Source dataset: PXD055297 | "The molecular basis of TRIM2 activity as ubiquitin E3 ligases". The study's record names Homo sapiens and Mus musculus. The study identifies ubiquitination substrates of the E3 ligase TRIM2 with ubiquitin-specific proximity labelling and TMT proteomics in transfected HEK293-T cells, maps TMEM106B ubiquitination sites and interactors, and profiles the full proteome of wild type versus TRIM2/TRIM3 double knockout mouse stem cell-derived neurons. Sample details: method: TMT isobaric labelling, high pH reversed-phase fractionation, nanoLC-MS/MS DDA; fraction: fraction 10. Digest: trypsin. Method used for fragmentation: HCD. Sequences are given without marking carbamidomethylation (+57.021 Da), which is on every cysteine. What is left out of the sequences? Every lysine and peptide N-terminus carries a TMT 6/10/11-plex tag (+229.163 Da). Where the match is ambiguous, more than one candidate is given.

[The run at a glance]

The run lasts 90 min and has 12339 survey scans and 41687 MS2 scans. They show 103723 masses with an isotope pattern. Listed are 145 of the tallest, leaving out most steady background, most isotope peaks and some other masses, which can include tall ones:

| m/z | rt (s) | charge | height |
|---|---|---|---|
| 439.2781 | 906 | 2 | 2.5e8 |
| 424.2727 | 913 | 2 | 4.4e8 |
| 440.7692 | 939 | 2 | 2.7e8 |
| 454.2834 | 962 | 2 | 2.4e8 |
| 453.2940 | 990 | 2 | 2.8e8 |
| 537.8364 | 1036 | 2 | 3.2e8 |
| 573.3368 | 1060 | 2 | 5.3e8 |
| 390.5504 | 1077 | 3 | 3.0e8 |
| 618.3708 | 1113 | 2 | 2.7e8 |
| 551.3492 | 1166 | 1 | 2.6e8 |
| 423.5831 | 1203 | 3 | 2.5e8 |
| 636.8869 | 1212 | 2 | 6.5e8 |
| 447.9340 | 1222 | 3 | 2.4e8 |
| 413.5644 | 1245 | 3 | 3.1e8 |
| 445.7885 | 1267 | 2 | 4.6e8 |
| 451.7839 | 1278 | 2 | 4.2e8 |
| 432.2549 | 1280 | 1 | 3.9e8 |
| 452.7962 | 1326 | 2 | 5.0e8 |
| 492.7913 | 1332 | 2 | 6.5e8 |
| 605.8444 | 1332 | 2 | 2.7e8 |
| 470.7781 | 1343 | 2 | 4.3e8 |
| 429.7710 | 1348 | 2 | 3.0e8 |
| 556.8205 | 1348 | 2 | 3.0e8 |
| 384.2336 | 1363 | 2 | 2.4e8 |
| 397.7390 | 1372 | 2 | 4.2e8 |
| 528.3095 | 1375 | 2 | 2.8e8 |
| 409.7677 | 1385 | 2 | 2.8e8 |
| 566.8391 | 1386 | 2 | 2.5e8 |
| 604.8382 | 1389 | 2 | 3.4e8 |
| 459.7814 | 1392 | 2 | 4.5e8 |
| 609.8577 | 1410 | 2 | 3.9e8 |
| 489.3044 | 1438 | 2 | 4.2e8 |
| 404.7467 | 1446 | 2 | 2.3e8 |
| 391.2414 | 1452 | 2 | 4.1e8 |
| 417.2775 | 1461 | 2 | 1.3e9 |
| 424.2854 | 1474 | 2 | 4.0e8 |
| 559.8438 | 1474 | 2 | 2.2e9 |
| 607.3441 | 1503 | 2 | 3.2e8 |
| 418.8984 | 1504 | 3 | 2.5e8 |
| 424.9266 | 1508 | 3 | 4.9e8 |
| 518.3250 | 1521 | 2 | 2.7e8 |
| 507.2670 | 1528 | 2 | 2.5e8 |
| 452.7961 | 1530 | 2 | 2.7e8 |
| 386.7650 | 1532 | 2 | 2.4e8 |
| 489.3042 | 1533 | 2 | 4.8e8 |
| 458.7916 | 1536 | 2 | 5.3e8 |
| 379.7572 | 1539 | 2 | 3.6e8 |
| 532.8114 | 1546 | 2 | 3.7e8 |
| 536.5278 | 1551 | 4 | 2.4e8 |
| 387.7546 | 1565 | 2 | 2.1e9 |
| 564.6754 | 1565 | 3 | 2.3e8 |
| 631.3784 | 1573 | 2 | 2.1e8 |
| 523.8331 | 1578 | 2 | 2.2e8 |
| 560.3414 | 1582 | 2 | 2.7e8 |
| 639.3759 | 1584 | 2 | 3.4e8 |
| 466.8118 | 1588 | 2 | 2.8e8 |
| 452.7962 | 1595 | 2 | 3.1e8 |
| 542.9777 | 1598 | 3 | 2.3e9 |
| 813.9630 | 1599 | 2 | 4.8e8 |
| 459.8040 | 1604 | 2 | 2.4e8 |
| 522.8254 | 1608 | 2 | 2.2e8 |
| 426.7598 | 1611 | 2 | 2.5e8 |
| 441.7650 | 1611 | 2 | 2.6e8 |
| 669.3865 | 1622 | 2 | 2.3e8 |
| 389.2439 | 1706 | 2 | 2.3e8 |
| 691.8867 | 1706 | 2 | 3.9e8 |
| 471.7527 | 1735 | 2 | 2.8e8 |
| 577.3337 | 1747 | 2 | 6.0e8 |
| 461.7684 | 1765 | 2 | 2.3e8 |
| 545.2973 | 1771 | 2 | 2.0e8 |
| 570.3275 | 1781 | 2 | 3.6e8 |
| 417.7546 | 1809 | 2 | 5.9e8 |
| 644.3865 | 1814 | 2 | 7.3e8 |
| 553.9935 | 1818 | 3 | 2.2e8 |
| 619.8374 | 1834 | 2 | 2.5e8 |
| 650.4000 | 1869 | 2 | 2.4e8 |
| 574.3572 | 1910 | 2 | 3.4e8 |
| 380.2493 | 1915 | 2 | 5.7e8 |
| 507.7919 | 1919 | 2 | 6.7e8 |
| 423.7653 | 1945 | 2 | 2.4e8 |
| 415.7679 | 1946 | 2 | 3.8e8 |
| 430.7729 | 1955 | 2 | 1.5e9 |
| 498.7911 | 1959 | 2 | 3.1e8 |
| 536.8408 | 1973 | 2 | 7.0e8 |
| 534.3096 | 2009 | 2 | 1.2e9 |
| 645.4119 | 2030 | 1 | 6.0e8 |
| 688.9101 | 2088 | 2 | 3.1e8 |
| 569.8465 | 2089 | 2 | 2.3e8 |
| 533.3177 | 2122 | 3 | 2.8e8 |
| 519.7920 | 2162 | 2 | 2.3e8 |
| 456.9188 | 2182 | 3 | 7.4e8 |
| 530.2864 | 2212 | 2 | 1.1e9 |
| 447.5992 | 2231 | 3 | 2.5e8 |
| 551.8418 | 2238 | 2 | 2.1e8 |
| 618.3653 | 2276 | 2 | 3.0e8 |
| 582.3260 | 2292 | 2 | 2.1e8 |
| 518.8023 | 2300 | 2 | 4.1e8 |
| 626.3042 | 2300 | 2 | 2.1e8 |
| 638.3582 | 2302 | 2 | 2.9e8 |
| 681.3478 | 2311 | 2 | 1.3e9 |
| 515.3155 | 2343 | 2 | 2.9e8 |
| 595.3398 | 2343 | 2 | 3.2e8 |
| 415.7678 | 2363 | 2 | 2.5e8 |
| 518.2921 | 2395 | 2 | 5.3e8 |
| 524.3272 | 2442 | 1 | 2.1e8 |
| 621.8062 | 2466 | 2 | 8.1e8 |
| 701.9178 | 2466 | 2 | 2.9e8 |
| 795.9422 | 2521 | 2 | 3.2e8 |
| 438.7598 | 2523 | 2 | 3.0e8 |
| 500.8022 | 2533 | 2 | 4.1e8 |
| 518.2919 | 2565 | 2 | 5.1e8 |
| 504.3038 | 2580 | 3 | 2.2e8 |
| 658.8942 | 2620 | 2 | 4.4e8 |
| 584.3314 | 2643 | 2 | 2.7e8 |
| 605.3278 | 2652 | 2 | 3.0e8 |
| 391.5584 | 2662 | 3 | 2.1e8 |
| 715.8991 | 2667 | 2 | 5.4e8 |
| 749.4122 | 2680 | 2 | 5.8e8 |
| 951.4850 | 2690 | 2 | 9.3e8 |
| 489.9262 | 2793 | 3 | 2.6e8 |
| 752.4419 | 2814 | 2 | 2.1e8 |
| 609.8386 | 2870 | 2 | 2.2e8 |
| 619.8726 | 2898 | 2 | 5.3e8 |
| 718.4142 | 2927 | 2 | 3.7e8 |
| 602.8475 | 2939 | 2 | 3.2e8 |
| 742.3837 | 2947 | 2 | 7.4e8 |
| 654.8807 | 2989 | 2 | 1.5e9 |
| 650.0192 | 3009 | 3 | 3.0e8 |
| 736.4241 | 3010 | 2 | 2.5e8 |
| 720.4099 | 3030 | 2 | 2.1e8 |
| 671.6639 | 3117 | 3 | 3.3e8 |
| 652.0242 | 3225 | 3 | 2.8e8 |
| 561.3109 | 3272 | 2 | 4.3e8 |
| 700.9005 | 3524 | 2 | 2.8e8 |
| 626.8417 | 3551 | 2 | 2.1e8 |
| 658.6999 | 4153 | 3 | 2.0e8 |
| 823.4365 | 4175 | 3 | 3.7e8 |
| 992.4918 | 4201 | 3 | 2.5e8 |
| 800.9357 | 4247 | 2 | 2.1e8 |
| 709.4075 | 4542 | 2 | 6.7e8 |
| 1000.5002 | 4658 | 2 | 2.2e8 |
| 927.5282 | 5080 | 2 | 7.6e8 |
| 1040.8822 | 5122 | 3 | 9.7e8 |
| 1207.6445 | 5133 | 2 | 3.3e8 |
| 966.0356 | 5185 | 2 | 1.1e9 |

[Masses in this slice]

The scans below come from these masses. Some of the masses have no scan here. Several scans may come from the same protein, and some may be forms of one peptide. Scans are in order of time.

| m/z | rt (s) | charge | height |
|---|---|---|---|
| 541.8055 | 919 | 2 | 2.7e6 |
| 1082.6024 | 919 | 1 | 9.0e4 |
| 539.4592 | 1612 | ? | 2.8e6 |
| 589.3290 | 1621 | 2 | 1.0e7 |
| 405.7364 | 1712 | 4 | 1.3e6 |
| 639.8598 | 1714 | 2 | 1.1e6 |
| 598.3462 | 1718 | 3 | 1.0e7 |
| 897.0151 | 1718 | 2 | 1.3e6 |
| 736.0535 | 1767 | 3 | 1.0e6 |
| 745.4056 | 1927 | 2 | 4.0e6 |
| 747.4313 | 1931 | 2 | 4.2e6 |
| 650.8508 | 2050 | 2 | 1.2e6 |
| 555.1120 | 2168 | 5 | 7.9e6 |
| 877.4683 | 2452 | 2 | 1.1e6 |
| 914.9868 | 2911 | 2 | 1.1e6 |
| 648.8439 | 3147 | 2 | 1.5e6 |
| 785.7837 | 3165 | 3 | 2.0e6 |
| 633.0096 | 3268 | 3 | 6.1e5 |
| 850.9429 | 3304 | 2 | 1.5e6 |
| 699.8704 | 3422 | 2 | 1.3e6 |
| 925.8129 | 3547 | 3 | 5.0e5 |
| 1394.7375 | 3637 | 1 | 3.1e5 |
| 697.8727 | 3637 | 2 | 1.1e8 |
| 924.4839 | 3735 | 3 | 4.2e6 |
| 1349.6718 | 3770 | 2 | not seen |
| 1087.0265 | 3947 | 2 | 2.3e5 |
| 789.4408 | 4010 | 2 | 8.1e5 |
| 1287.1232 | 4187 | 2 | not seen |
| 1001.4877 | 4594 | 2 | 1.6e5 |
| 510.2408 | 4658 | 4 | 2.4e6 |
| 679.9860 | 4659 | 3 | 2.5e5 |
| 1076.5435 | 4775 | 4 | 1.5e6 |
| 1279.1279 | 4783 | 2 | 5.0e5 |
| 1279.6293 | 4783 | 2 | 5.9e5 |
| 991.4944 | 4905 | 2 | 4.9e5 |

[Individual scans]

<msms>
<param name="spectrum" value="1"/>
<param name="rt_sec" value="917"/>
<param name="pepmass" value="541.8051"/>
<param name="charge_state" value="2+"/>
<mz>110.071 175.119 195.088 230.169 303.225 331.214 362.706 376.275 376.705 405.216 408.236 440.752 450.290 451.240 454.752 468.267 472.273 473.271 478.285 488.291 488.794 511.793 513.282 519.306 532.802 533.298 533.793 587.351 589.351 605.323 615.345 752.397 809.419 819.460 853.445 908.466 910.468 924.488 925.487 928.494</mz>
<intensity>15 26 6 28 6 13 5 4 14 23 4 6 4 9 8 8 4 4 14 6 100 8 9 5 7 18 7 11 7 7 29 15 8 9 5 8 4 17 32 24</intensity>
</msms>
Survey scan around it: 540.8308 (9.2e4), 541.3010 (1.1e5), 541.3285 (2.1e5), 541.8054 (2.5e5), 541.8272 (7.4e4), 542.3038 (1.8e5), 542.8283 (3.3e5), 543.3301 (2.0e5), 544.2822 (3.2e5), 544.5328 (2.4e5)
Interpreted peaks:
175.119 → y1
468.267 → y4
605.323 → y5
331.214 → b1
478.285 → b2
615.345 → b3
752.397 → b4
376.705 → b4 2+
809.419 → b5
405.216 → b5 2+
454.752 → b6 2+
451.240 → y4-NH3
303.225 → a1
450.290 → a2
587.351 → a3
532.802 → prec-H2O 2+
533.298 → prec-NH3 2+
195.088 → HG internal
110.071 → imm(H)
230.169 → whole tag
Proposed sequence: TFHHGVR - near certain, 98%
Protein: Nucleoporin Nup37 (Nup37, Q9CWU9)

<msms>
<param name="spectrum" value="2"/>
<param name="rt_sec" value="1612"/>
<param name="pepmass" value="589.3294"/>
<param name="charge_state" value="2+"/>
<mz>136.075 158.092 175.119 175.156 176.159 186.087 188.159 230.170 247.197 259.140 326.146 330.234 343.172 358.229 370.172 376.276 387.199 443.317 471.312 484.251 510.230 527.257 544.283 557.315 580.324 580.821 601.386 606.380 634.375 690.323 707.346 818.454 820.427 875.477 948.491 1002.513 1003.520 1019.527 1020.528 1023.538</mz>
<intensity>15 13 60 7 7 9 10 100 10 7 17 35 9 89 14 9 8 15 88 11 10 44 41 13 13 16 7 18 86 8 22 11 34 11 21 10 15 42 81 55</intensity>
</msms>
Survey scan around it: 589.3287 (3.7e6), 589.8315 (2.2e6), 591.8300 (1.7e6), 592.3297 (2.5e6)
Interpreted peaks:
175.119 → y1
544.283 → y5
707.346 → y6
820.427 → y7
358.229 → b1
471.312 → b2
634.375 → b3
818.454 → b5
875.477 → b6
158.092 → y1-NH3
343.172 → y3-NH3
527.257 → y5-NH3
690.323 → y6-NH3
330.234 → a1
443.317 → a2
606.380 → a3
580.324 → prec-H2O 2+
580.821 → prec-NH3 2+
186.087 → GQ internal
370.172 → PSGQ internal
136.075 → imm(Y)
230.170 → whole tag
Proposed sequence: QLYPSGQR - near certain, 99%
Protein: Malonate--CoA ligase ACSF3, mitochondrial (Acsf3, Q3URE1)

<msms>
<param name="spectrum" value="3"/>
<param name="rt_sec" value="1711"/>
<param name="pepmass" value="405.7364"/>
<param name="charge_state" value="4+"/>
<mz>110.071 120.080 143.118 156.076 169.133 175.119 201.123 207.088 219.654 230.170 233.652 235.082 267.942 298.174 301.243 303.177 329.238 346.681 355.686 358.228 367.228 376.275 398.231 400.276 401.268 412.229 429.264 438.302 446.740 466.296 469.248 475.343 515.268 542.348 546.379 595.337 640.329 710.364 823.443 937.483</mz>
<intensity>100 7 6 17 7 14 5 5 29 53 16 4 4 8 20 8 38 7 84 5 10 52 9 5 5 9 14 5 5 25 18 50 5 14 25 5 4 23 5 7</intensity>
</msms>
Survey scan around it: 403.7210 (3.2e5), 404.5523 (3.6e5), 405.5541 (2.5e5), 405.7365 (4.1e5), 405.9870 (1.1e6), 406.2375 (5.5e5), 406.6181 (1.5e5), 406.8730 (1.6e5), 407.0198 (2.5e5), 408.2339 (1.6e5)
Interpreted peaks:
376.275 → y1
475.343 → y2
546.379 → y3
329.238 → b1
466.296 → b2
233.652 → b2 2+
595.337 → b3
298.174 → b3 2+
710.364 → b4
355.686 → b4 2+
823.443 → b5
412.229 → b5 2+
937.483 → b6
469.248 → b6 2+
346.681 → b4-H2O 2+
301.243 → a1
438.302 → a2
110.071 → imm(H)
230.170 → whole tag
Proposed sequence: VHEDLNHAVK - near certain, 99%
Protein: ubiquitinyl hydrolase 1 (Usp31, E9Q6Y8)

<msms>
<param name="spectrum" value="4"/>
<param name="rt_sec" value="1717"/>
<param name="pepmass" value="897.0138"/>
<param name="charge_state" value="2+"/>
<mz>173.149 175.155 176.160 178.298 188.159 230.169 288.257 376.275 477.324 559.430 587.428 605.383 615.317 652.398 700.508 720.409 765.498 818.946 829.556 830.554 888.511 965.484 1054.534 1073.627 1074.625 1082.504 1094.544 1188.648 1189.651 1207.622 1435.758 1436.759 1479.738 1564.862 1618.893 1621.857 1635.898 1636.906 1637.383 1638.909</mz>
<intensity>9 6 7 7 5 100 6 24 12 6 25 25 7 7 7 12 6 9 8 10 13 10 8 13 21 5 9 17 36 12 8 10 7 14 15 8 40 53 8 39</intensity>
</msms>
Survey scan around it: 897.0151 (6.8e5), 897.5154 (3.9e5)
Interpreted peaks:
376.275 → y1
477.324 → y2
605.383 → y3
720.409 → y4
587.428 → b1
700.508 → b2
829.556 → b3
1073.627 → b5
1188.648 → b6
559.430 → a1
888.511 → prec-NH3 2+
230.169 → whole tag
Proposed sequence: KLEEDDQTK - near certain, 99%
Protein: YEATS domain-containing protein 4 (Yeats4, Q9CR11)

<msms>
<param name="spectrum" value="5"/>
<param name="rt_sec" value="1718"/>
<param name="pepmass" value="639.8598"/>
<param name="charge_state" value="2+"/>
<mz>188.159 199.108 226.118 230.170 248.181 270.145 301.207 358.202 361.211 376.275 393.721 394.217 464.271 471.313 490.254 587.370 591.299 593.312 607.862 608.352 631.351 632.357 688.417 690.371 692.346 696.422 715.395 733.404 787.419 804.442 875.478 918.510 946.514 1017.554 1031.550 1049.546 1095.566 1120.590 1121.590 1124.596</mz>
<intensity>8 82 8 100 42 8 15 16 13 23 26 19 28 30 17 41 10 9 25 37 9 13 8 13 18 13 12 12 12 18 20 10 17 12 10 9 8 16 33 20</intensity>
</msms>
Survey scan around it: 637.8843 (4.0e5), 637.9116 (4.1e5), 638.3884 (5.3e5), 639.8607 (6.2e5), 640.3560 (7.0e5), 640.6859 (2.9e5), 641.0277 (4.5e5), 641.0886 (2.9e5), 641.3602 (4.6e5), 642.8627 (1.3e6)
Interpreted peaks:
376.275 → y1
587.370 → y3
688.417 → y4
918.510 → y6
361.211 → b1
490.254 → b2
591.299 → b3
692.346 → b4
631.351 → prec-NH3 2+
230.170 → whole tag
Proposed sequence: METTPNK - near certain, 98%
Protein: MKIAA1993 protein (Zbtb34, Q69Z45)

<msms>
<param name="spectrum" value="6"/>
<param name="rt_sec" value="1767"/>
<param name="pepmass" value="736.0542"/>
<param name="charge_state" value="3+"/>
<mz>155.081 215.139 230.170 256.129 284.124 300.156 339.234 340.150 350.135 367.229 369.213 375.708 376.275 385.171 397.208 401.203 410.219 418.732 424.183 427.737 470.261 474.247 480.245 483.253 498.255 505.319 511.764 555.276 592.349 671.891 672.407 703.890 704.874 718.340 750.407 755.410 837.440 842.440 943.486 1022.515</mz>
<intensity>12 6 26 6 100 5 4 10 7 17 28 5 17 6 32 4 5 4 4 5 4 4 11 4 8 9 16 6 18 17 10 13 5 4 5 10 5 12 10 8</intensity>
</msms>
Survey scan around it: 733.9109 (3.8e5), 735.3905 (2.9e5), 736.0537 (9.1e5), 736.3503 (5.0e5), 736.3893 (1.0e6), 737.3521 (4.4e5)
Interpreted peaks:
376.275 → y1
505.319 → y2
592.349 → y3
755.410 → y4
842.440 → y5
943.486 → y6
367.229 → b1
750.407 → b6
375.708 → b6 2+
837.440 → b7
483.253 → b8 2+
1022.515 → b9
511.764 → b9 2+
410.219 → b7-H2O 2+
474.247 → b8-H2O 2+
339.234 → a1
256.129 → PTG internal
230.170 → whole tag
Proposed sequence: HPTGAGSQGLQTSYSEK - near certain, 99%
Protein: Receptor for retinol uptake STRA6 (Stra6, A0A0R4J115)

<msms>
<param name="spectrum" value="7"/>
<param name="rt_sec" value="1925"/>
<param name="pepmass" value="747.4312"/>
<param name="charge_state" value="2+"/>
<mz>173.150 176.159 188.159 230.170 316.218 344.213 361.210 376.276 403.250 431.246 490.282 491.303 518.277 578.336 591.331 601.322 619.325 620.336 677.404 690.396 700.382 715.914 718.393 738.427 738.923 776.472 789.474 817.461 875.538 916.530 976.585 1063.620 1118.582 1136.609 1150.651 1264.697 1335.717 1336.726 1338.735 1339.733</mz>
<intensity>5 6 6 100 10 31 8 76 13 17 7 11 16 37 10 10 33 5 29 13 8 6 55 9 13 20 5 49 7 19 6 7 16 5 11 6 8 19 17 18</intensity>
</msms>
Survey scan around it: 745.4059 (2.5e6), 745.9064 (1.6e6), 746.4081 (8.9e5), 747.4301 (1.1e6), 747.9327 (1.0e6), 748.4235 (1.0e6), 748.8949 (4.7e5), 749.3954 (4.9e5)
Interpreted peaks:
376.276 → y1
491.303 → y2
578.336 → y3
677.404 → y4
776.472 → y5
875.538 → y6
976.585 → y7
1063.620 → y8
1150.651 → y9
344.213 → b1
431.246 → b2
518.277 → b3
619.325 → b4
718.393 → b5
817.461 → b6
916.530 → b7
1118.582 → b9
700.382 → b5-H2O
316.218 → a1
403.250 → a2
490.282 → a3
591.331 → a4
690.396 → a5
738.427 → prec-H2O 2+
738.923 → prec-NH3 2+
230.170 → whole tag
Proposed sequence: NSSTVVVSDK - near certain, 99%
Protein: Serine/threonine-protein phosphatase 1 regulatory subunit 10 (Ppp1r10, Q80W00)

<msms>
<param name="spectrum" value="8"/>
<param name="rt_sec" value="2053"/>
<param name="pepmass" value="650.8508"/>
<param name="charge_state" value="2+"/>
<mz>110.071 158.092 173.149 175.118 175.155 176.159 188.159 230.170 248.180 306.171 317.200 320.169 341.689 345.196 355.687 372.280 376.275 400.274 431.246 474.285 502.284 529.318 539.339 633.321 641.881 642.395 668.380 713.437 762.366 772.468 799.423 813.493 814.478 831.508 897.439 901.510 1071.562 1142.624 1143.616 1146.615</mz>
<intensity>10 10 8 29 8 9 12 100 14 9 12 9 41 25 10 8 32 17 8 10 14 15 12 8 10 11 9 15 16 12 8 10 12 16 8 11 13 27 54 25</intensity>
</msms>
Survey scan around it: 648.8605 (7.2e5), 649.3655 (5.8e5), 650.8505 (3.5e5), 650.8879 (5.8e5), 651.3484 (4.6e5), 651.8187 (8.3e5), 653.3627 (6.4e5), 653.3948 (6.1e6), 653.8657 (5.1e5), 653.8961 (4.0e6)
Interpreted peaks:
376.275 → y1
539.339 → y2
668.380 → y3
799.423 → y4
317.200 → b1
431.246 → b2
502.284 → b3
633.321 → b4
762.366 → b5
474.285 → a3
230.170 → whole tag
Proposed sequence: SNAMEYK - near certain, 99%
Protein: Calnexin (Canx, P35564)

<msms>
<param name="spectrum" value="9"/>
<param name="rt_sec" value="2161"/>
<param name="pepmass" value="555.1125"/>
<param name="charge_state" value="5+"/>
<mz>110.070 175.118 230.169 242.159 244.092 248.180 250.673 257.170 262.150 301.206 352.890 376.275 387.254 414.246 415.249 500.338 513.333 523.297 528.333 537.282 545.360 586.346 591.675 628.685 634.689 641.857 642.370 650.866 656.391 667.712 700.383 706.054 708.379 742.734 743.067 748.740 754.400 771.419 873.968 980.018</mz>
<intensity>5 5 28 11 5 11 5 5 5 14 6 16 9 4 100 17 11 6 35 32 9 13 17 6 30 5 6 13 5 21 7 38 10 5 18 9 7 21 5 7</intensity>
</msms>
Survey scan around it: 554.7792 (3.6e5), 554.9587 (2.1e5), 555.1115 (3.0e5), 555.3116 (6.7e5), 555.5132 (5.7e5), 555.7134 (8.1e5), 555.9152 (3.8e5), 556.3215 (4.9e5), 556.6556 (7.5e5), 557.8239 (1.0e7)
Interpreted peaks:
376.275 → y1
513.333 → y2
257.170 → y2 2+
642.370 → y3
352.890 → y5 3+
586.346 → y6 2+
650.866 → y7 2+
708.379 → y8 2+
591.675 → y9 3+
634.689 → y10 3+
667.712 → y11 3+
706.054 → y12 3+
748.740 → y13 3+
301.206 → b1
415.249 → b2
528.333 → b3
656.391 → b4
771.419 → b5
641.857 → y7-H2O 2+
387.254 → a2
500.338 → a3
244.092 → QD internal
110.070 → imm(H)
230.169 → whole tag
Proposed sequence: ANIQDVEKDEDGKEHK - near certain, 99%
Protein: High mobility group nucleosome-binding domain-containing protein 5 (Hmgn5, Q9JL35)

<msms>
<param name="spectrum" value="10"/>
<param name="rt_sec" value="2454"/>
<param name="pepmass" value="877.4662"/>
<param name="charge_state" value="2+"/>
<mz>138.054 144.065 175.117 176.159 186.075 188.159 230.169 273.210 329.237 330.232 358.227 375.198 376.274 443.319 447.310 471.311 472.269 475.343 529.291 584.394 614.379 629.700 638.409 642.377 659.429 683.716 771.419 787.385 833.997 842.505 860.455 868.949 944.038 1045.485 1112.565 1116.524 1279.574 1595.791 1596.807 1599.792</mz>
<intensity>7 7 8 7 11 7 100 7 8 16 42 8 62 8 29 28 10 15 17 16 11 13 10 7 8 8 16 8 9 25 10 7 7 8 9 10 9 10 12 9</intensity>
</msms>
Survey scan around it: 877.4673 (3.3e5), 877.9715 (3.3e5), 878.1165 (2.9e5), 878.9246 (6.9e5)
Interpreted peaks:
376.274 → y1
475.343 → y2
638.409 → y3
1112.565 → y8
358.227 → b1
472.269 → b2
529.291 → b3
642.377 → b4
771.419 → b5
1045.485 → b8
1116.524 → b9
1279.574 → b10
330.232 → a1
614.379 → a4
868.949 → prec-NH3 2+
230.169 → whole tag
Proposed sequence: QNGIECGGAYVK - near certain, 99%
Protein: Calnexin (Canx, P35564)

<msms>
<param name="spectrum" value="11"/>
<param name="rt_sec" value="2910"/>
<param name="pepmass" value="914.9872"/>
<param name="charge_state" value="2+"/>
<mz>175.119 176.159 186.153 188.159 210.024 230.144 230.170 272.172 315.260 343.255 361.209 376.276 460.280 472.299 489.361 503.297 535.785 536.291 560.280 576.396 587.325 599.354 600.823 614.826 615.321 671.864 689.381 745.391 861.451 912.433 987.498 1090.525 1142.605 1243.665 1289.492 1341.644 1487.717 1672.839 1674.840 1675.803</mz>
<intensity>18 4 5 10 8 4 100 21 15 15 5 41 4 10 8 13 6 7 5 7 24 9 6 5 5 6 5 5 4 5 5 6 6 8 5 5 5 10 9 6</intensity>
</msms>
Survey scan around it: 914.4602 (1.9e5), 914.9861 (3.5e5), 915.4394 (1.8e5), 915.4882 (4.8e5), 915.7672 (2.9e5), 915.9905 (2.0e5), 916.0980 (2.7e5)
Interpreted peaks:
376.276 → y1
489.361 → y2
576.396 → y3
343.255 → b1
472.299 → b2
587.325 → b3
745.391 → b5
1090.525 → b10
315.260 → a1
230.170 → whole tag
Proposed sequence: IEDTGGSGGSYSIK - near certain, 99%
Protein: Beclin-1 (Becn1, O88597)

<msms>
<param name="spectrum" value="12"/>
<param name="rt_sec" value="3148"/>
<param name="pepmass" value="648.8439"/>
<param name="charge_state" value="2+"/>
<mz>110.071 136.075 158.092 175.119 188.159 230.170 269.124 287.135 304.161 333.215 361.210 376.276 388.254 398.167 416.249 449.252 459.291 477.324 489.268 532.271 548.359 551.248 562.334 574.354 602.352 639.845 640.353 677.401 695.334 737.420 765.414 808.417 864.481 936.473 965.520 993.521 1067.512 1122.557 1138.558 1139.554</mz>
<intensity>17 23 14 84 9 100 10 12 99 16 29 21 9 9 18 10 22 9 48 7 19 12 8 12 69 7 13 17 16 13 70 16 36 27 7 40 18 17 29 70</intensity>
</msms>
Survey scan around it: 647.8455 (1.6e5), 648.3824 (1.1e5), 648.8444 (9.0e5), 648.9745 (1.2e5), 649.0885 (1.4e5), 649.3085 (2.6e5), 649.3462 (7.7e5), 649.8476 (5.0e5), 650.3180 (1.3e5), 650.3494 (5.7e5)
Interpreted peaks:
175.119 → y1
304.161 → y2
532.271 → y4
695.334 → y5
808.417 → y6
936.473 → y7
361.210 → b1
489.268 → b2
602.352 → b3
765.414 → b4
864.481 → b5
993.521 → b6
1122.557 → b7
158.092 → y1-NH3
287.135 → y2-NH3
333.215 → a1
574.354 → a3
737.420 → a4
136.075 → imm(Y)
230.170 → whole tag
Proposed sequence: MQLYVEER - near certain, 99%
Protein: Mitotic spindle assembly checkpoint protein MAD2B (Mad2l2, Q9D752)

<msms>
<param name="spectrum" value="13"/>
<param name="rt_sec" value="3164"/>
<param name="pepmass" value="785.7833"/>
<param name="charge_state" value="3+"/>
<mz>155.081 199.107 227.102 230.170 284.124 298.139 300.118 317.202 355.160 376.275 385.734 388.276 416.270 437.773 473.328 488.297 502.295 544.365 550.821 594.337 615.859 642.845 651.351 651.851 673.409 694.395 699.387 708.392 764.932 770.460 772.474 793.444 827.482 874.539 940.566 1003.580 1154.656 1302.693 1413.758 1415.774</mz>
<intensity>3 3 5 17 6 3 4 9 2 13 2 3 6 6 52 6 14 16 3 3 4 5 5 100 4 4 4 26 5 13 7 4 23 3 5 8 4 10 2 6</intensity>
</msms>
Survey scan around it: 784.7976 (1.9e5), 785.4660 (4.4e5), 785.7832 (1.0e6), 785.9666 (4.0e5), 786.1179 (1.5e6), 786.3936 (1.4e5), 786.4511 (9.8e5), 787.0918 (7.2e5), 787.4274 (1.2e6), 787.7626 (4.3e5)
Interpreted peaks:
376.275 → y1
473.328 → y2
544.365 → y3
673.409 → y4
770.460 → y5
385.734 → y5 2+
827.482 → y6
940.566 → y7
317.202 → b1
874.539 → b4
437.773 → b4 2+
1003.580 → b5
502.295 → b5 2+
550.821 → b6 2+
594.337 → b7 2+
1302.693 → b8
651.851 → b8 2+
1415.774 → b9
708.392 → b9 2+
764.932 → b10 2+
793.444 → b11 2+
642.845 → b8-H2O 2+
699.387 → b9-H2O 2+
155.081 → GP internal
199.107 → EP-CO internal
227.102 → EP internal
284.124 → GPE internal
298.139 → PEA internal
300.118 → PSD internal
355.160 → GPEA internal
230.170 → whole tag
Proposed sequence: SKAEEPSDLIGPEAPK - near certain, 99%
Protein: NF-kappa-B-activating protein (Nkap, Q9D0F4)

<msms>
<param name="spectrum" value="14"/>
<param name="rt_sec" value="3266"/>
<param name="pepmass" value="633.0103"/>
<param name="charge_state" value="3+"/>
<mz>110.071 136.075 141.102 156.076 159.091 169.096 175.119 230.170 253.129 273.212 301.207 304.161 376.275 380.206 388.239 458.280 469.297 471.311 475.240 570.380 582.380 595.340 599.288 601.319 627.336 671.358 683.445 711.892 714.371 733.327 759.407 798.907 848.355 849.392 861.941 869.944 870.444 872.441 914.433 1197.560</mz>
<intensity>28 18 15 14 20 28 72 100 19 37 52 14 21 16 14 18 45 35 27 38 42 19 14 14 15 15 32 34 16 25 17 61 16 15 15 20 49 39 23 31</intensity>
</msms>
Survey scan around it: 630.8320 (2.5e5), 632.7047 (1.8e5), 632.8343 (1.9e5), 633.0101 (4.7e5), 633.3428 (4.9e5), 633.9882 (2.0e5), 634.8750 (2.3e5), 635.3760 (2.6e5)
Interpreted peaks:
175.119 → y1
475.240 → y3
733.327 → y5
848.355 → y6
798.907 → y13 2+
301.207 → b1
469.297 → b3
582.380 → b4
711.892 → b11 2+
1197.560 → y9-NH3
599.288 → y9-NH3 2+
273.212 → a1
627.336 → prec-NH3 3+
141.102 → PA-CO internal
169.096 → PA internal
159.091 → imm(W)
230.170 → whole tag
Proposed sequence: APALTPIRDEEWNR - near certain, 99%
Protein: Lipolysis-stimulated lipoprotein receptor (Lsr, Q99KG5)

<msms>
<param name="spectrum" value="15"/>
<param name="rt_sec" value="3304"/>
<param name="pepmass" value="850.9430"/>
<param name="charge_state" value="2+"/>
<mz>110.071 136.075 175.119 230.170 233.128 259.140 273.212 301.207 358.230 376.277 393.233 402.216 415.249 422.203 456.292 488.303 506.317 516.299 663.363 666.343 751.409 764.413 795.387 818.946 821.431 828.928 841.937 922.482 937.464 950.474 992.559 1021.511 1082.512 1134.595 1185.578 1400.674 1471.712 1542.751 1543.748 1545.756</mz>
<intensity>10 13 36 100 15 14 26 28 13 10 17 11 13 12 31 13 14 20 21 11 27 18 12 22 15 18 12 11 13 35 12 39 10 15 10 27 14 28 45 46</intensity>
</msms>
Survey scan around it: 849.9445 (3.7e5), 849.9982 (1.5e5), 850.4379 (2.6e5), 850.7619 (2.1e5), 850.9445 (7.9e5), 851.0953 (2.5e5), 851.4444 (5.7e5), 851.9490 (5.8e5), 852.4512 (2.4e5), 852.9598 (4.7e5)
Interpreted peaks:
175.119 → y1
751.409 → y6
937.464 → y8
1185.578 → y10
1400.674 → y13
301.207 → b1
358.230 → b2
415.249 → b3
516.299 → b4
663.363 → b5
764.413 → b6
821.431 → b7
950.474 → b8
1021.511 → b9
1134.595 → b10
259.140 → y2-NH3
422.203 → y3-NH3
273.212 → a1
488.303 → a4
922.482 → a8
841.937 → prec-H2O 2+
136.075 → imm(Y)
230.170 → whole tag
Proposed sequence: AGGTFTGEALQYTR - near certain, 99%
Protein: Collagen alpha-1(VI) chain (Col6a1, Q04857)

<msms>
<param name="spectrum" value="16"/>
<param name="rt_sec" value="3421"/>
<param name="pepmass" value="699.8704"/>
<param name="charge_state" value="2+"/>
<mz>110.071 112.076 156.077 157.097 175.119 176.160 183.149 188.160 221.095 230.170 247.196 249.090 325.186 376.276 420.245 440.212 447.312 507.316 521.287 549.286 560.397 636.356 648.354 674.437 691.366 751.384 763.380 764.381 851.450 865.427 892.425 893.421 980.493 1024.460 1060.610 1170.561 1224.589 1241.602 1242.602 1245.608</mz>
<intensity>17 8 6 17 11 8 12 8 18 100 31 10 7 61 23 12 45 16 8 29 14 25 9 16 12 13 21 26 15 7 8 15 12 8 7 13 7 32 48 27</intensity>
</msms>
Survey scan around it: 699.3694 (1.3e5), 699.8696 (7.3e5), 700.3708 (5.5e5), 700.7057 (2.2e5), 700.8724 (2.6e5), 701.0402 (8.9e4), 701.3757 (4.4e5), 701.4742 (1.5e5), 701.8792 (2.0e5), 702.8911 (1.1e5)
Interpreted peaks:
376.276 → y1
507.316 → y2
636.356 → y3
751.384 → y4
420.245 → b1
549.286 → b2
648.354 → b3
763.380 → b4
892.425 → b5
521.287 → a2
230.170 → whole tag
Proposed sequence: W[+3.9949]EVDEMK - very likely, 90%
Protein: Calnexin (Canx, P35564)

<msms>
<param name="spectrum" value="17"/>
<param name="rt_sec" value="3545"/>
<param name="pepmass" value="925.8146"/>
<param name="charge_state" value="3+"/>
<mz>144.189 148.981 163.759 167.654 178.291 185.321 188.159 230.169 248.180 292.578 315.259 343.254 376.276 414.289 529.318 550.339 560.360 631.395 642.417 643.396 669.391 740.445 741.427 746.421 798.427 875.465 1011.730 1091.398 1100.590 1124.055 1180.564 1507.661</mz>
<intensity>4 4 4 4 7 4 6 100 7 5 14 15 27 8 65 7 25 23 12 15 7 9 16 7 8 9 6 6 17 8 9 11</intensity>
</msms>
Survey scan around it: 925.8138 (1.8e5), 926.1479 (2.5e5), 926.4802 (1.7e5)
Interpreted peaks:
376.276 → y1
560.360 → y3
631.395 → y4
746.421 → y5
875.465 → y6
1180.564 → y8
1507.661 → y11
1124.055 → y16 2+
343.254 → b1
414.289 → b2
529.318 → b3
798.427 → b11 2+
315.259 → a1
643.396 → DAVK internal
740.445 → PDAVK internal
230.169 → whole tag
Proposed sequence: IADPDAVKPDDW[+3.9949]DEDAPSK - very likely, 85%; else none of these - long shot, 15%
Protein: Calnexin (Canx, P35564)

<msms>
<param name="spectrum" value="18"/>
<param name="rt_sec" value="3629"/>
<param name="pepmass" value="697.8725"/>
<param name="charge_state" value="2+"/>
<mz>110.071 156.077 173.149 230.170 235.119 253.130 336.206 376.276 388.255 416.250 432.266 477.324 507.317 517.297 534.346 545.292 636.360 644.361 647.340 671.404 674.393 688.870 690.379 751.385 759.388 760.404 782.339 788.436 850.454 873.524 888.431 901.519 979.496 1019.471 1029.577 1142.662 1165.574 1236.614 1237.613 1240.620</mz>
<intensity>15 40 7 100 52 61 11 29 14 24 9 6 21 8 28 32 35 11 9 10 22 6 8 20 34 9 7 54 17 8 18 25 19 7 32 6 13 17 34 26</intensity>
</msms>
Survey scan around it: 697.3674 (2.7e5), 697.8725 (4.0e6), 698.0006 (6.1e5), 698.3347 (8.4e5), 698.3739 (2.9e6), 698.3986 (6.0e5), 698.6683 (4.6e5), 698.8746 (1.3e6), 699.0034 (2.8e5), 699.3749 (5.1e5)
Compared with scan 16, this peptide measures about 4.00 Da lighter. The peaks in common include scan 16's y1, y2, y3 and y4. Shifted by that mass: scan 16's b1 to 416.250, b2 to 545.292, b3 to 644.361, b4 to 759.388, b5 to 888.431.
Interpreted peaks:
376.276 → y1
507.317 → y2
636.360 → y3
751.385 → y4
850.454 → y5
979.496 → y6
416.250 → b1
545.292 → b2
644.361 → b3
759.388 → b4
888.431 → b5
1019.471 → b6
388.255 → a1
517.297 → a2
688.870 → prec-H2O 2+
230.170 → whole tag
Proposed sequence: WEVDEMK - near certain, 99%
Protein: Calnexin (Canx, P35564)

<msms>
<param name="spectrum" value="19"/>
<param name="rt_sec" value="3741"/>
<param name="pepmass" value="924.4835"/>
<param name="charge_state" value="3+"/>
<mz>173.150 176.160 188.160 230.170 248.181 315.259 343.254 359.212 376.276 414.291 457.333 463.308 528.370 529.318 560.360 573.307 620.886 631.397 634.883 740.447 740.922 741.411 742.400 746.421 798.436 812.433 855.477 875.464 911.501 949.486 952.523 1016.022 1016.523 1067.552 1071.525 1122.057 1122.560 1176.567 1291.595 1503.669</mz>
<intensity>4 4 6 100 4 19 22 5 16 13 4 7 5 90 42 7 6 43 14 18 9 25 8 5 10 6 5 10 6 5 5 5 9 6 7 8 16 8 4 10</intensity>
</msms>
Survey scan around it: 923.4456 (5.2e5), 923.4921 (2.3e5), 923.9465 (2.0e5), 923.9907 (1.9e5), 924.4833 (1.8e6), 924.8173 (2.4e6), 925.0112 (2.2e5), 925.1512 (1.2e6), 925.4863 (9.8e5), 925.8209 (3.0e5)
Compared with scan 17, this peptide measures about 3.99 Da lighter. Shared peaks include that scan's b2, b3, b11 2+, y1, y3, y4, y5 and y6. Shifted by that mass, divided by the ion's charge: that scan's y8 to 1176.567, y11 to 1503.669, y16 2+ to 1122.057.
Interpreted peaks:
376.276 → y1
463.308 → y2
560.360 → y3
631.397 → y4
746.421 → y5
875.464 → y6
1176.567 → y8
1291.595 → y9
1503.669 → y11
1016.022 → y14 2+
1122.057 → y16 2+
343.254 → b1
414.291 → b2
529.318 → b3
812.433 → b6
911.501 → b7
634.883 → b8 2+
740.922 → b10 2+
798.436 → b11 2+
315.259 → a1
457.333 → VK internal
528.370 → AVK internal
740.447 → PDAVK internal
230.170 → whole tag
1016.523 → y14 2+ isotope
1122.560 → y16 2+ isotope
Proposed sequence: IADPDAVKPDDWDEDAPSK - near certain, 99%
Protein: Calnexin (Canx, P35564)

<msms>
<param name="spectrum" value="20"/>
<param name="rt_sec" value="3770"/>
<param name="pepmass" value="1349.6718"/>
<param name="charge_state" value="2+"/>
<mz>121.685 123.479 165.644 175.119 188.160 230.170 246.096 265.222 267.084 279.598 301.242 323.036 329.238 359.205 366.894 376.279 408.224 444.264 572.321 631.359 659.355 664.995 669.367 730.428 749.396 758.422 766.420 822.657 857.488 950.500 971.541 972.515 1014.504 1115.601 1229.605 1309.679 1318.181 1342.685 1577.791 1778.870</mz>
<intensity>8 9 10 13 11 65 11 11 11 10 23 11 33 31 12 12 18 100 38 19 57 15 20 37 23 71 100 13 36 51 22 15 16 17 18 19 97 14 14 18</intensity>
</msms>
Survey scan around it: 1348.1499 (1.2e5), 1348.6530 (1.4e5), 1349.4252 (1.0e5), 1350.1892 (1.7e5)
Interpreted peaks:
175.119 → y1
359.205 → y3
669.367 → y6
766.420 → y7
1014.504 → y9
329.238 → b1
444.264 → b2
572.321 → b3
659.355 → b4
758.422 → b5
857.488 → b6
971.541 → b7
1115.601 → b9
749.396 → y7-NH3
950.500 → y9-CH4SO
301.242 → a1
631.359 → a4
730.428 → a5
408.224 → PPVN internal
230.170 → whole tag
Proposed sequence: VDQSVVNSGNLLNDM[+15.9949]TPPVNPSR - very likely, 90%
Protein: Calnexin (Canx, P35564)

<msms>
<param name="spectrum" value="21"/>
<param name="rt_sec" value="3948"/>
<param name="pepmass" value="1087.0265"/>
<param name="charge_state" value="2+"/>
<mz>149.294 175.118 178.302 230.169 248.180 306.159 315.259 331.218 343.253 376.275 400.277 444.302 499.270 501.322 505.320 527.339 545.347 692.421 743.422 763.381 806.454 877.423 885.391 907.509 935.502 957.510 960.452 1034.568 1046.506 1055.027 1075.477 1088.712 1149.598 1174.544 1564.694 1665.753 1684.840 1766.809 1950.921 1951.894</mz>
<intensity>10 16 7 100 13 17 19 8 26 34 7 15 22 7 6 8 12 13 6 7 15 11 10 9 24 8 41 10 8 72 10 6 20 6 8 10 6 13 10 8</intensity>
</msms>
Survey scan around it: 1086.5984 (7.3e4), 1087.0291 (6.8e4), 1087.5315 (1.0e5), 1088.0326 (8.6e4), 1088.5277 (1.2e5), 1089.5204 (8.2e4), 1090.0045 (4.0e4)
Interpreted peaks:
175.118 → y1
306.159 → y2
877.423 → y7
343.253 → b1
444.302 → b2
545.347 → b3
692.421 → b4
806.454 → b5
935.502 → b6
1034.568 → b7
1149.598 → b8
960.452 → y8-CH4SO
1075.477 → y9-CH4SO
1174.544 → y10-CH4SO
1564.694 → y13-CH4SO
1665.753 → y14-CH4SO
527.339 → b3-H2O
315.259 → a1
907.509 → a6
1055.027 → prec-CH4SO 2+
230.169 → whole tag
Proposed sequence: LTTFNEVDM[+15.9949]SNIQEMR - near certain, 98%
Protein: Dihydrolipoyllysine-residue succinyltransferase component of 2-oxoglutarate dehydrogenase complex, mitochondrial (Dlst, Q9D2G2)

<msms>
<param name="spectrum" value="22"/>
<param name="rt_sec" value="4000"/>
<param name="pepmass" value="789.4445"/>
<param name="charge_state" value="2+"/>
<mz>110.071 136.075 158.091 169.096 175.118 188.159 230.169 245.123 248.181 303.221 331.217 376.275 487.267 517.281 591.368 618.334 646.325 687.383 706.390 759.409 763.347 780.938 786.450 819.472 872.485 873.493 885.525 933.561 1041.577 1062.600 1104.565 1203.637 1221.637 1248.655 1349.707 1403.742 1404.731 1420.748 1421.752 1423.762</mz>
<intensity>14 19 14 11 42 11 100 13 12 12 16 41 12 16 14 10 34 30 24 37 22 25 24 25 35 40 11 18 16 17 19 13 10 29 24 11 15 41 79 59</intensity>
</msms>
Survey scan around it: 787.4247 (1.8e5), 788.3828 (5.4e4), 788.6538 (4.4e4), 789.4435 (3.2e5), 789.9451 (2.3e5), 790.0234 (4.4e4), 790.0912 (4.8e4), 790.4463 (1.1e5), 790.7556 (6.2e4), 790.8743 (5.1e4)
Interpreted peaks:
175.118 → y1
706.390 → y6
819.472 → y7
331.217 → b1
517.281 → b3
646.325 → b4
759.409 → b5
872.485 → b6
1203.637 → b9
1403.742 → b11
158.091 → y1-NH3
245.123 → y2-NH3
303.221 → a1
780.938 → prec-NH3 2+
136.075 → imm(Y)
230.169 → whole tag
Proposed sequence: TGEEILPAYLSR - very likely, 90%
Protein: Ral GTPase-activating protein subunit beta (Ralgapb, A2ACC6)

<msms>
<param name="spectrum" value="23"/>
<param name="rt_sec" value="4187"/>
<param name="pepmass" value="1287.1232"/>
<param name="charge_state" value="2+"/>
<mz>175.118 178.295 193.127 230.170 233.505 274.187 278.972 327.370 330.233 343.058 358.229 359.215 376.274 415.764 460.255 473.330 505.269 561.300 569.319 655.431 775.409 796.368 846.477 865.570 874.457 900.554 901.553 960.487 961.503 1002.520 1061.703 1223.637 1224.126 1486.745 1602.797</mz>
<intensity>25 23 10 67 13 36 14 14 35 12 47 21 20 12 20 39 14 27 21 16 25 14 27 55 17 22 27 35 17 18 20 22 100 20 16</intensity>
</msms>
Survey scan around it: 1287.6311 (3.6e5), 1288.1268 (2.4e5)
Interpreted peaks:
175.118 → y1
274.187 → y2
460.255 → y4
561.300 → y5
900.554 → y8
358.229 → b1
505.269 → b2
330.233 → a1
230.170 → whole tag
Proposed sequence: QM[+15.9949]QYLDSM[+15.9949]NGEDLLLTGEVR - very likely, 90%
Protein: Ubiquinol-cytochrome c reductase complex assembly factor 1 (Uqcc1, Q9CWU6)

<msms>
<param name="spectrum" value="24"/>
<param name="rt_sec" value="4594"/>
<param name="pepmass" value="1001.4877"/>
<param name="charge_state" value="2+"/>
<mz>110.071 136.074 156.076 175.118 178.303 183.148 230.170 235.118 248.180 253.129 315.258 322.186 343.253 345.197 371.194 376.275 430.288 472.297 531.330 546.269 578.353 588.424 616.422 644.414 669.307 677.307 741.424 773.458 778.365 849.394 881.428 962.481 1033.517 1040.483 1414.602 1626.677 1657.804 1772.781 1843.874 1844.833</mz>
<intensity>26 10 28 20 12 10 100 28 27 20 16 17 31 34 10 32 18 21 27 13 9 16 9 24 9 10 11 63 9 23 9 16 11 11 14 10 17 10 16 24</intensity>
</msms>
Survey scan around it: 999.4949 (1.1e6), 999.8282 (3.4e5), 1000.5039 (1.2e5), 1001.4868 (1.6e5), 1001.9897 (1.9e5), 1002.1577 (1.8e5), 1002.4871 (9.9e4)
Interpreted peaks:
175.118 → y1
322.186 → y2
669.307 → y5
1040.483 → y9
345.197 → b1
546.269 → b3
677.307 → b4
778.365 → b5
849.394 → b6
962.481 → b7
1033.517 → b8
230.170 → whole tag
Proposed sequence: DNSMTAIATQASMEFR - very likely, 90%
Protein: Ral GTPase-activating protein subunit beta (Ralgapb, A2ACC6)

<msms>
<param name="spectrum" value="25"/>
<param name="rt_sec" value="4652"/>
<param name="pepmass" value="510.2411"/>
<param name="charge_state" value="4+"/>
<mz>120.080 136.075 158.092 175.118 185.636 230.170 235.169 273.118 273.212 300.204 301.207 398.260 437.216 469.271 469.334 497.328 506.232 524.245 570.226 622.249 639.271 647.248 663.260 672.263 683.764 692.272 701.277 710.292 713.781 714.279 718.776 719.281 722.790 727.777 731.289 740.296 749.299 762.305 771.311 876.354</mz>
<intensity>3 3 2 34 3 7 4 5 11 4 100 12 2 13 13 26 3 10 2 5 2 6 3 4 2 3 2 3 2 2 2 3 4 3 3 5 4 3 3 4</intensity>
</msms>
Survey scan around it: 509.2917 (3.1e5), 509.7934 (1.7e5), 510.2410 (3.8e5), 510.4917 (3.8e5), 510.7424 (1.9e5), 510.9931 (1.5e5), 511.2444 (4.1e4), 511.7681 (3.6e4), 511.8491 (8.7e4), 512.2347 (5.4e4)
Interpreted peaks:
175.118 → y1
437.216 → y3
524.245 → y4
639.271 → y5
672.263 → y11 2+
722.790 → y12 2+
771.311 → y13 2+
301.207 → b1
398.260 → b2
497.328 → b3
158.092 → y1-NH3
273.118 → y2-NH3
506.232 → y4-H2O
622.249 → y5-NH3
663.260 → y11-H2O 2+
713.781 → y12-H2O 2+
714.279 → y12-NH3 2+
762.305 → y13-H2O 2+
273.212 → a1
469.334 → a3
120.080 → imm(F)
136.075 → imm(Y)
230.170 → whole tag
Proposed sequence: APVPTGEVYFADSFDR + a calcium ion in place of two protons (+37.947 Da) (site open) - very likely, 90%
Protein: Calnexin (Canx, P35564)

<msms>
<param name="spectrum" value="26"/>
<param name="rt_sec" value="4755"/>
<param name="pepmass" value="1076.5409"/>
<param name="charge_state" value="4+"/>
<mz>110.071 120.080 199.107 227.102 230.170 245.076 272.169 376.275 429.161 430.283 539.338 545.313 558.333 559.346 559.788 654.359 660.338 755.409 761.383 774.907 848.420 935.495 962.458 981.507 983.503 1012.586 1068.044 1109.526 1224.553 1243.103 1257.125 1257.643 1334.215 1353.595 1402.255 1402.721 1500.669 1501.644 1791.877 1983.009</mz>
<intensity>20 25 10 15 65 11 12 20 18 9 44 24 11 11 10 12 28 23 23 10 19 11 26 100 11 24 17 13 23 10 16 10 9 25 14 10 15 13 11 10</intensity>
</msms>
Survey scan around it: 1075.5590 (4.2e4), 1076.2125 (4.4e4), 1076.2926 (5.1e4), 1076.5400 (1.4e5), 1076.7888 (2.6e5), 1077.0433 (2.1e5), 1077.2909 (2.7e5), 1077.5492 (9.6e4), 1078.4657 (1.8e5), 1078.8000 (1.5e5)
Interpreted peaks:
376.275 → y1
539.338 → y2
654.359 → y3
755.409 → y4
981.507 → y6
559.788 → y7 2+
1791.877 → y14
1402.255 → y21 2+
430.283 → b2
545.313 → b3
660.338 → b4
761.383 → b5
848.420 → b6
962.458 → b7
1109.526 → b8
1224.553 → b9
1353.595 → b10
1500.669 → b11
199.107 → PT internal
227.102 → PE internal
245.076 → DE internal
429.161 → PESD internal
110.071 → imm(H)
120.080 → imm(F)
230.170 → whole tag
Proposed sequence: SIDDTSNFDEFPESDILKPTVTTSSHPETDYK - near certain, 99%
Protein: Serine/threonine-protein kinase 38 (Stk38, Q91VJ4)

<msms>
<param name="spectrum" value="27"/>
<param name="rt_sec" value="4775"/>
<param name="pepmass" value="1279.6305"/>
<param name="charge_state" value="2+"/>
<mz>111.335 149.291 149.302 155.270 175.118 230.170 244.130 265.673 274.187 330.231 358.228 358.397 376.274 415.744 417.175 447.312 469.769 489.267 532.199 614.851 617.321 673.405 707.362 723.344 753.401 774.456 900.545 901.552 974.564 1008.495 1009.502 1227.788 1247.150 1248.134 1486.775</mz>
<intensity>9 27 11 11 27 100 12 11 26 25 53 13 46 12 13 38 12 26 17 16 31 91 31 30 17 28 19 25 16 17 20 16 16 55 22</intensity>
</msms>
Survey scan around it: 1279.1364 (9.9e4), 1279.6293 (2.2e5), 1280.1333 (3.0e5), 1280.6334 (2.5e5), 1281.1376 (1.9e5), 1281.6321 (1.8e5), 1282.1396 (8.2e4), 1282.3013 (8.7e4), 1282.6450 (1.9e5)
Interpreted peaks:
175.118 → y1
274.187 → y2
900.545 → y8
358.228 → b1
489.267 → b2
617.321 → b3
1008.495 → b6
723.344 → y13-NH3 2+
330.231 → a1
230.170 → whole tag
901.552 → y8 isotope
1009.502 → b6 isotope
Proposed sequence: QMQYLDSM[+15.9949]NGEDLLLTGEVR at M+1 - very likely, 90%
Protein: Ubiquinol-cytochrome c reductase complex assembly factor 1 (Uqcc1, Q9CWU6)

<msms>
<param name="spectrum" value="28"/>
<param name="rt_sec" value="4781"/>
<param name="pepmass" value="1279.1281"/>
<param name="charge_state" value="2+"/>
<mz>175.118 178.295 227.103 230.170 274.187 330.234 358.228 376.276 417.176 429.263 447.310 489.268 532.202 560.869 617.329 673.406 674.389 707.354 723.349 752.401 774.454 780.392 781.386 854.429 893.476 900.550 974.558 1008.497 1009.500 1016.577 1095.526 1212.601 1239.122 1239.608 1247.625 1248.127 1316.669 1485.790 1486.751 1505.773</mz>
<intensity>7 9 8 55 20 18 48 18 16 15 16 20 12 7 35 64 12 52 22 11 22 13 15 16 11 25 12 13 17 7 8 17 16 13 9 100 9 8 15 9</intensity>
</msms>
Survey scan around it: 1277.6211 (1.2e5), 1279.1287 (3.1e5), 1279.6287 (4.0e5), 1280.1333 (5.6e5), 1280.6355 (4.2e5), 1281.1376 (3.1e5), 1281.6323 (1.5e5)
Against scan 23, the neutral mass is about 15.99 Da lighter. The peaks in common include that scan's b1, y1, y2 and y8. Shifted by that mass: that scan's b2 to 489.268.
Interpreted peaks:
175.118 → y1
274.187 → y2
674.389 → y6
900.550 → y8
358.228 → b1
489.268 → b2
617.329 → b3
780.392 → b4
893.476 → b5
1008.497 → b6
1095.526 → b7
723.349 → y13-NH3 2+
330.234 → a1
752.401 → a4
230.170 → whole tag
Proposed sequence: QMQYLDSM[+15.9949]NGEDLLLTGEVR - near certain, 99%
Protein: Ubiquinol-cytochrome c reductase complex assembly factor 1 (Uqcc1, Q9CWU6)

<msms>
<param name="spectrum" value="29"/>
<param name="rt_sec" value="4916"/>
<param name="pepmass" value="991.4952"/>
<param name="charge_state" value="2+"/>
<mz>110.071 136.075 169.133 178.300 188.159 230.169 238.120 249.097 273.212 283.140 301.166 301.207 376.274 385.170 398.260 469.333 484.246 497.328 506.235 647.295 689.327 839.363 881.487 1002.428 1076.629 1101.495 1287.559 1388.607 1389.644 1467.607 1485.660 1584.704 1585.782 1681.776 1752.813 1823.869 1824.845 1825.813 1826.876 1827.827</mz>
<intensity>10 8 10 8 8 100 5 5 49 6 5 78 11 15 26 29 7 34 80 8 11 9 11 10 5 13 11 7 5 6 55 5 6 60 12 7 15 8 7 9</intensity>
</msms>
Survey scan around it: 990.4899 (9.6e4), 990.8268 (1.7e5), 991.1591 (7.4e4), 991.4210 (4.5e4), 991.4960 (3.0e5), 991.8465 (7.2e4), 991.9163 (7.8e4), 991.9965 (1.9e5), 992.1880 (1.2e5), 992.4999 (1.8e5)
Compared with scan 25, the neutral mass is about 55.96 Da lighter. Shared peaks include scan 25's b1, b2 and b3.
Interpreted peaks:
506.235 → y4
839.363 → y7
1002.428 → y8
1101.495 → y9
1287.559 → y11
1388.607 → y12
1485.660 → y13
1681.776 → y15
301.207 → b1
398.260 → b2
497.328 → b3
881.487 → b7
273.212 → a1
469.333 → a3
385.170 → PTGE internal
136.075 → imm(Y)
230.169 → whole tag
Proposed sequence: APVPTGEVYFADS[-18.0106]FDR - toss-up, 50%; else APVPTGEVYFADSFD[-18.0106]R - long shot, 30%; else none of these - long shot, 20%
Protein: Calnexin (Canx, P35564)

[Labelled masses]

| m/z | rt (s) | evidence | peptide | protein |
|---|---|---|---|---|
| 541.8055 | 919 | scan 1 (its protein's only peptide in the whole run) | TFHHGVR | Nup37 (rests on one peptide) |
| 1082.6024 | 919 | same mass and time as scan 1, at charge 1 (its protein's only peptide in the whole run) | TFHHGVR | Nup37 (rests on one peptide) |
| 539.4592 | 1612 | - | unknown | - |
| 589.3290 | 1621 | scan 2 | QLYPSGQR | Acsf3 |
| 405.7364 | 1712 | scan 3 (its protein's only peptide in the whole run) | VHEDLNHAVK | Usp31 (rests on one peptide) |
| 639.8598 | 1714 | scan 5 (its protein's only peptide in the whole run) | METTPNK | Zbtb34 (rests on one peptide) |
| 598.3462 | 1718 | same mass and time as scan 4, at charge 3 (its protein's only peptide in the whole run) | KLEEDDQTK | Yeats4 (rests on one peptide) |
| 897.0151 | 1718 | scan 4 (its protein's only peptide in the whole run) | KLEEDDQTK | Yeats4 (rests on one peptide) |
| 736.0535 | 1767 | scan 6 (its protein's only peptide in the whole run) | HPTGAGSQGLQTSYSEK | Stra6 (rests on one peptide) |
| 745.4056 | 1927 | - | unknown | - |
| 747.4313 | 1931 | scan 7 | NSSTVVVSDK | Ppp1r10 |
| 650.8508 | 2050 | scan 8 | SNAMEYK | Canx |
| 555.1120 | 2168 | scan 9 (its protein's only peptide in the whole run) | ANIQDVEKDEDGKEHK | Hmgn5 (rests on one peptide) |
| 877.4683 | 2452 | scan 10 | QNGIECGGAYVK | Canx |
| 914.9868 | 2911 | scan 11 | IEDTGGSGGSYSIK | Becn1 |
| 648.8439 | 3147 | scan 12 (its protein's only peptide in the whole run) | MQLYVEER | Mad2l2 (rests on one peptide) |
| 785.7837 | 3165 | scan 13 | SKAEEPSDLIGPEAPK | Nkap |
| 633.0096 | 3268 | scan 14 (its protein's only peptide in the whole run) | APALTPIRDEEWNR | Lsr (rests on one peptide) |
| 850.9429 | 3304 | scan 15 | AGGTFTGEALQYTR | Col6a1 |
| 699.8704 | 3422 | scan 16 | W[+3.9949]EVDEMK | Canx |
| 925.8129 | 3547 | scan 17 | IADPDAVKPDDW[+3.9949]DEDAPSK | Canx |
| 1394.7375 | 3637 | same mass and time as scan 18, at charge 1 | WEVDEMK | Canx |
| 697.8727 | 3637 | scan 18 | WEVDEMK | Canx |
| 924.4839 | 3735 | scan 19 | IADPDAVKPDDWDEDAPSK | Canx |
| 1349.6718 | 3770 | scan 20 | VDQSVVNSGNLLNDM[+15.9949]TPPVNPSR | Canx |
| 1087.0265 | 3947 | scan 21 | LTTFNEVDM[+15.9949]SNIQEMR | Dlst |
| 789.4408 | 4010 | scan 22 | TGEEILPAYLSR | Ralgapb |
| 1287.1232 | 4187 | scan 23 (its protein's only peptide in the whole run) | QM[+15.9949]QYLDSM[+15.9949]NGEDLLLTGEVR | Uqcc1 (rests on one peptide) |
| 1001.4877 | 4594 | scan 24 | DNSMTAIATQASMEFR | Ralgapb |
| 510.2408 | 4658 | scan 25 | APVPTGEVYFADSFDR with a calcium ion in place of two protons (+37.947 Da) (unlocalised) | Canx |
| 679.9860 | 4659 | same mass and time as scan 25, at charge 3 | APVPTGEVYFADSFDR and a calcium ion in place of two protons (+37.947 Da), position not fixed by the fragments | Canx |
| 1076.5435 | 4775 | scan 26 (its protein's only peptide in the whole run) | SIDDTSNFDEFPESDILKPTVTTSSHPETDYK | Stk38 (rests on one peptide) |
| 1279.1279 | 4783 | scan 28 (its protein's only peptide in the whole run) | QMQYLDSM[+15.9949]NGEDLLLTGEVR | Uqcc1 (rests on one peptide) |
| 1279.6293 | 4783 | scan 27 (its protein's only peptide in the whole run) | QMQYLDSM[+15.9949]NGEDLLLTGEVR at M+1 | Uqcc1 (rests on one peptide) |
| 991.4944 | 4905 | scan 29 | APVPTGEVYFADS[-18.0106]FDR (site uncertain) | Canx |

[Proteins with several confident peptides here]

- Scans 8, 10, 16, 17, 18, 19, 20, 25 and 29: 6 peptides of Calnexin (Canx, P35564). These scans cover residues 63-78, 105-111, 156-167, 253-275, 294-312 and 510-516 of its 591 residues.
- Scans 22 and 24: 2 peptides of Ral GTPase-activating protein subunit beta (Ralgapb, A2ACC6). These scans cover residues 468-483 and 529-540 of its 1495 residues.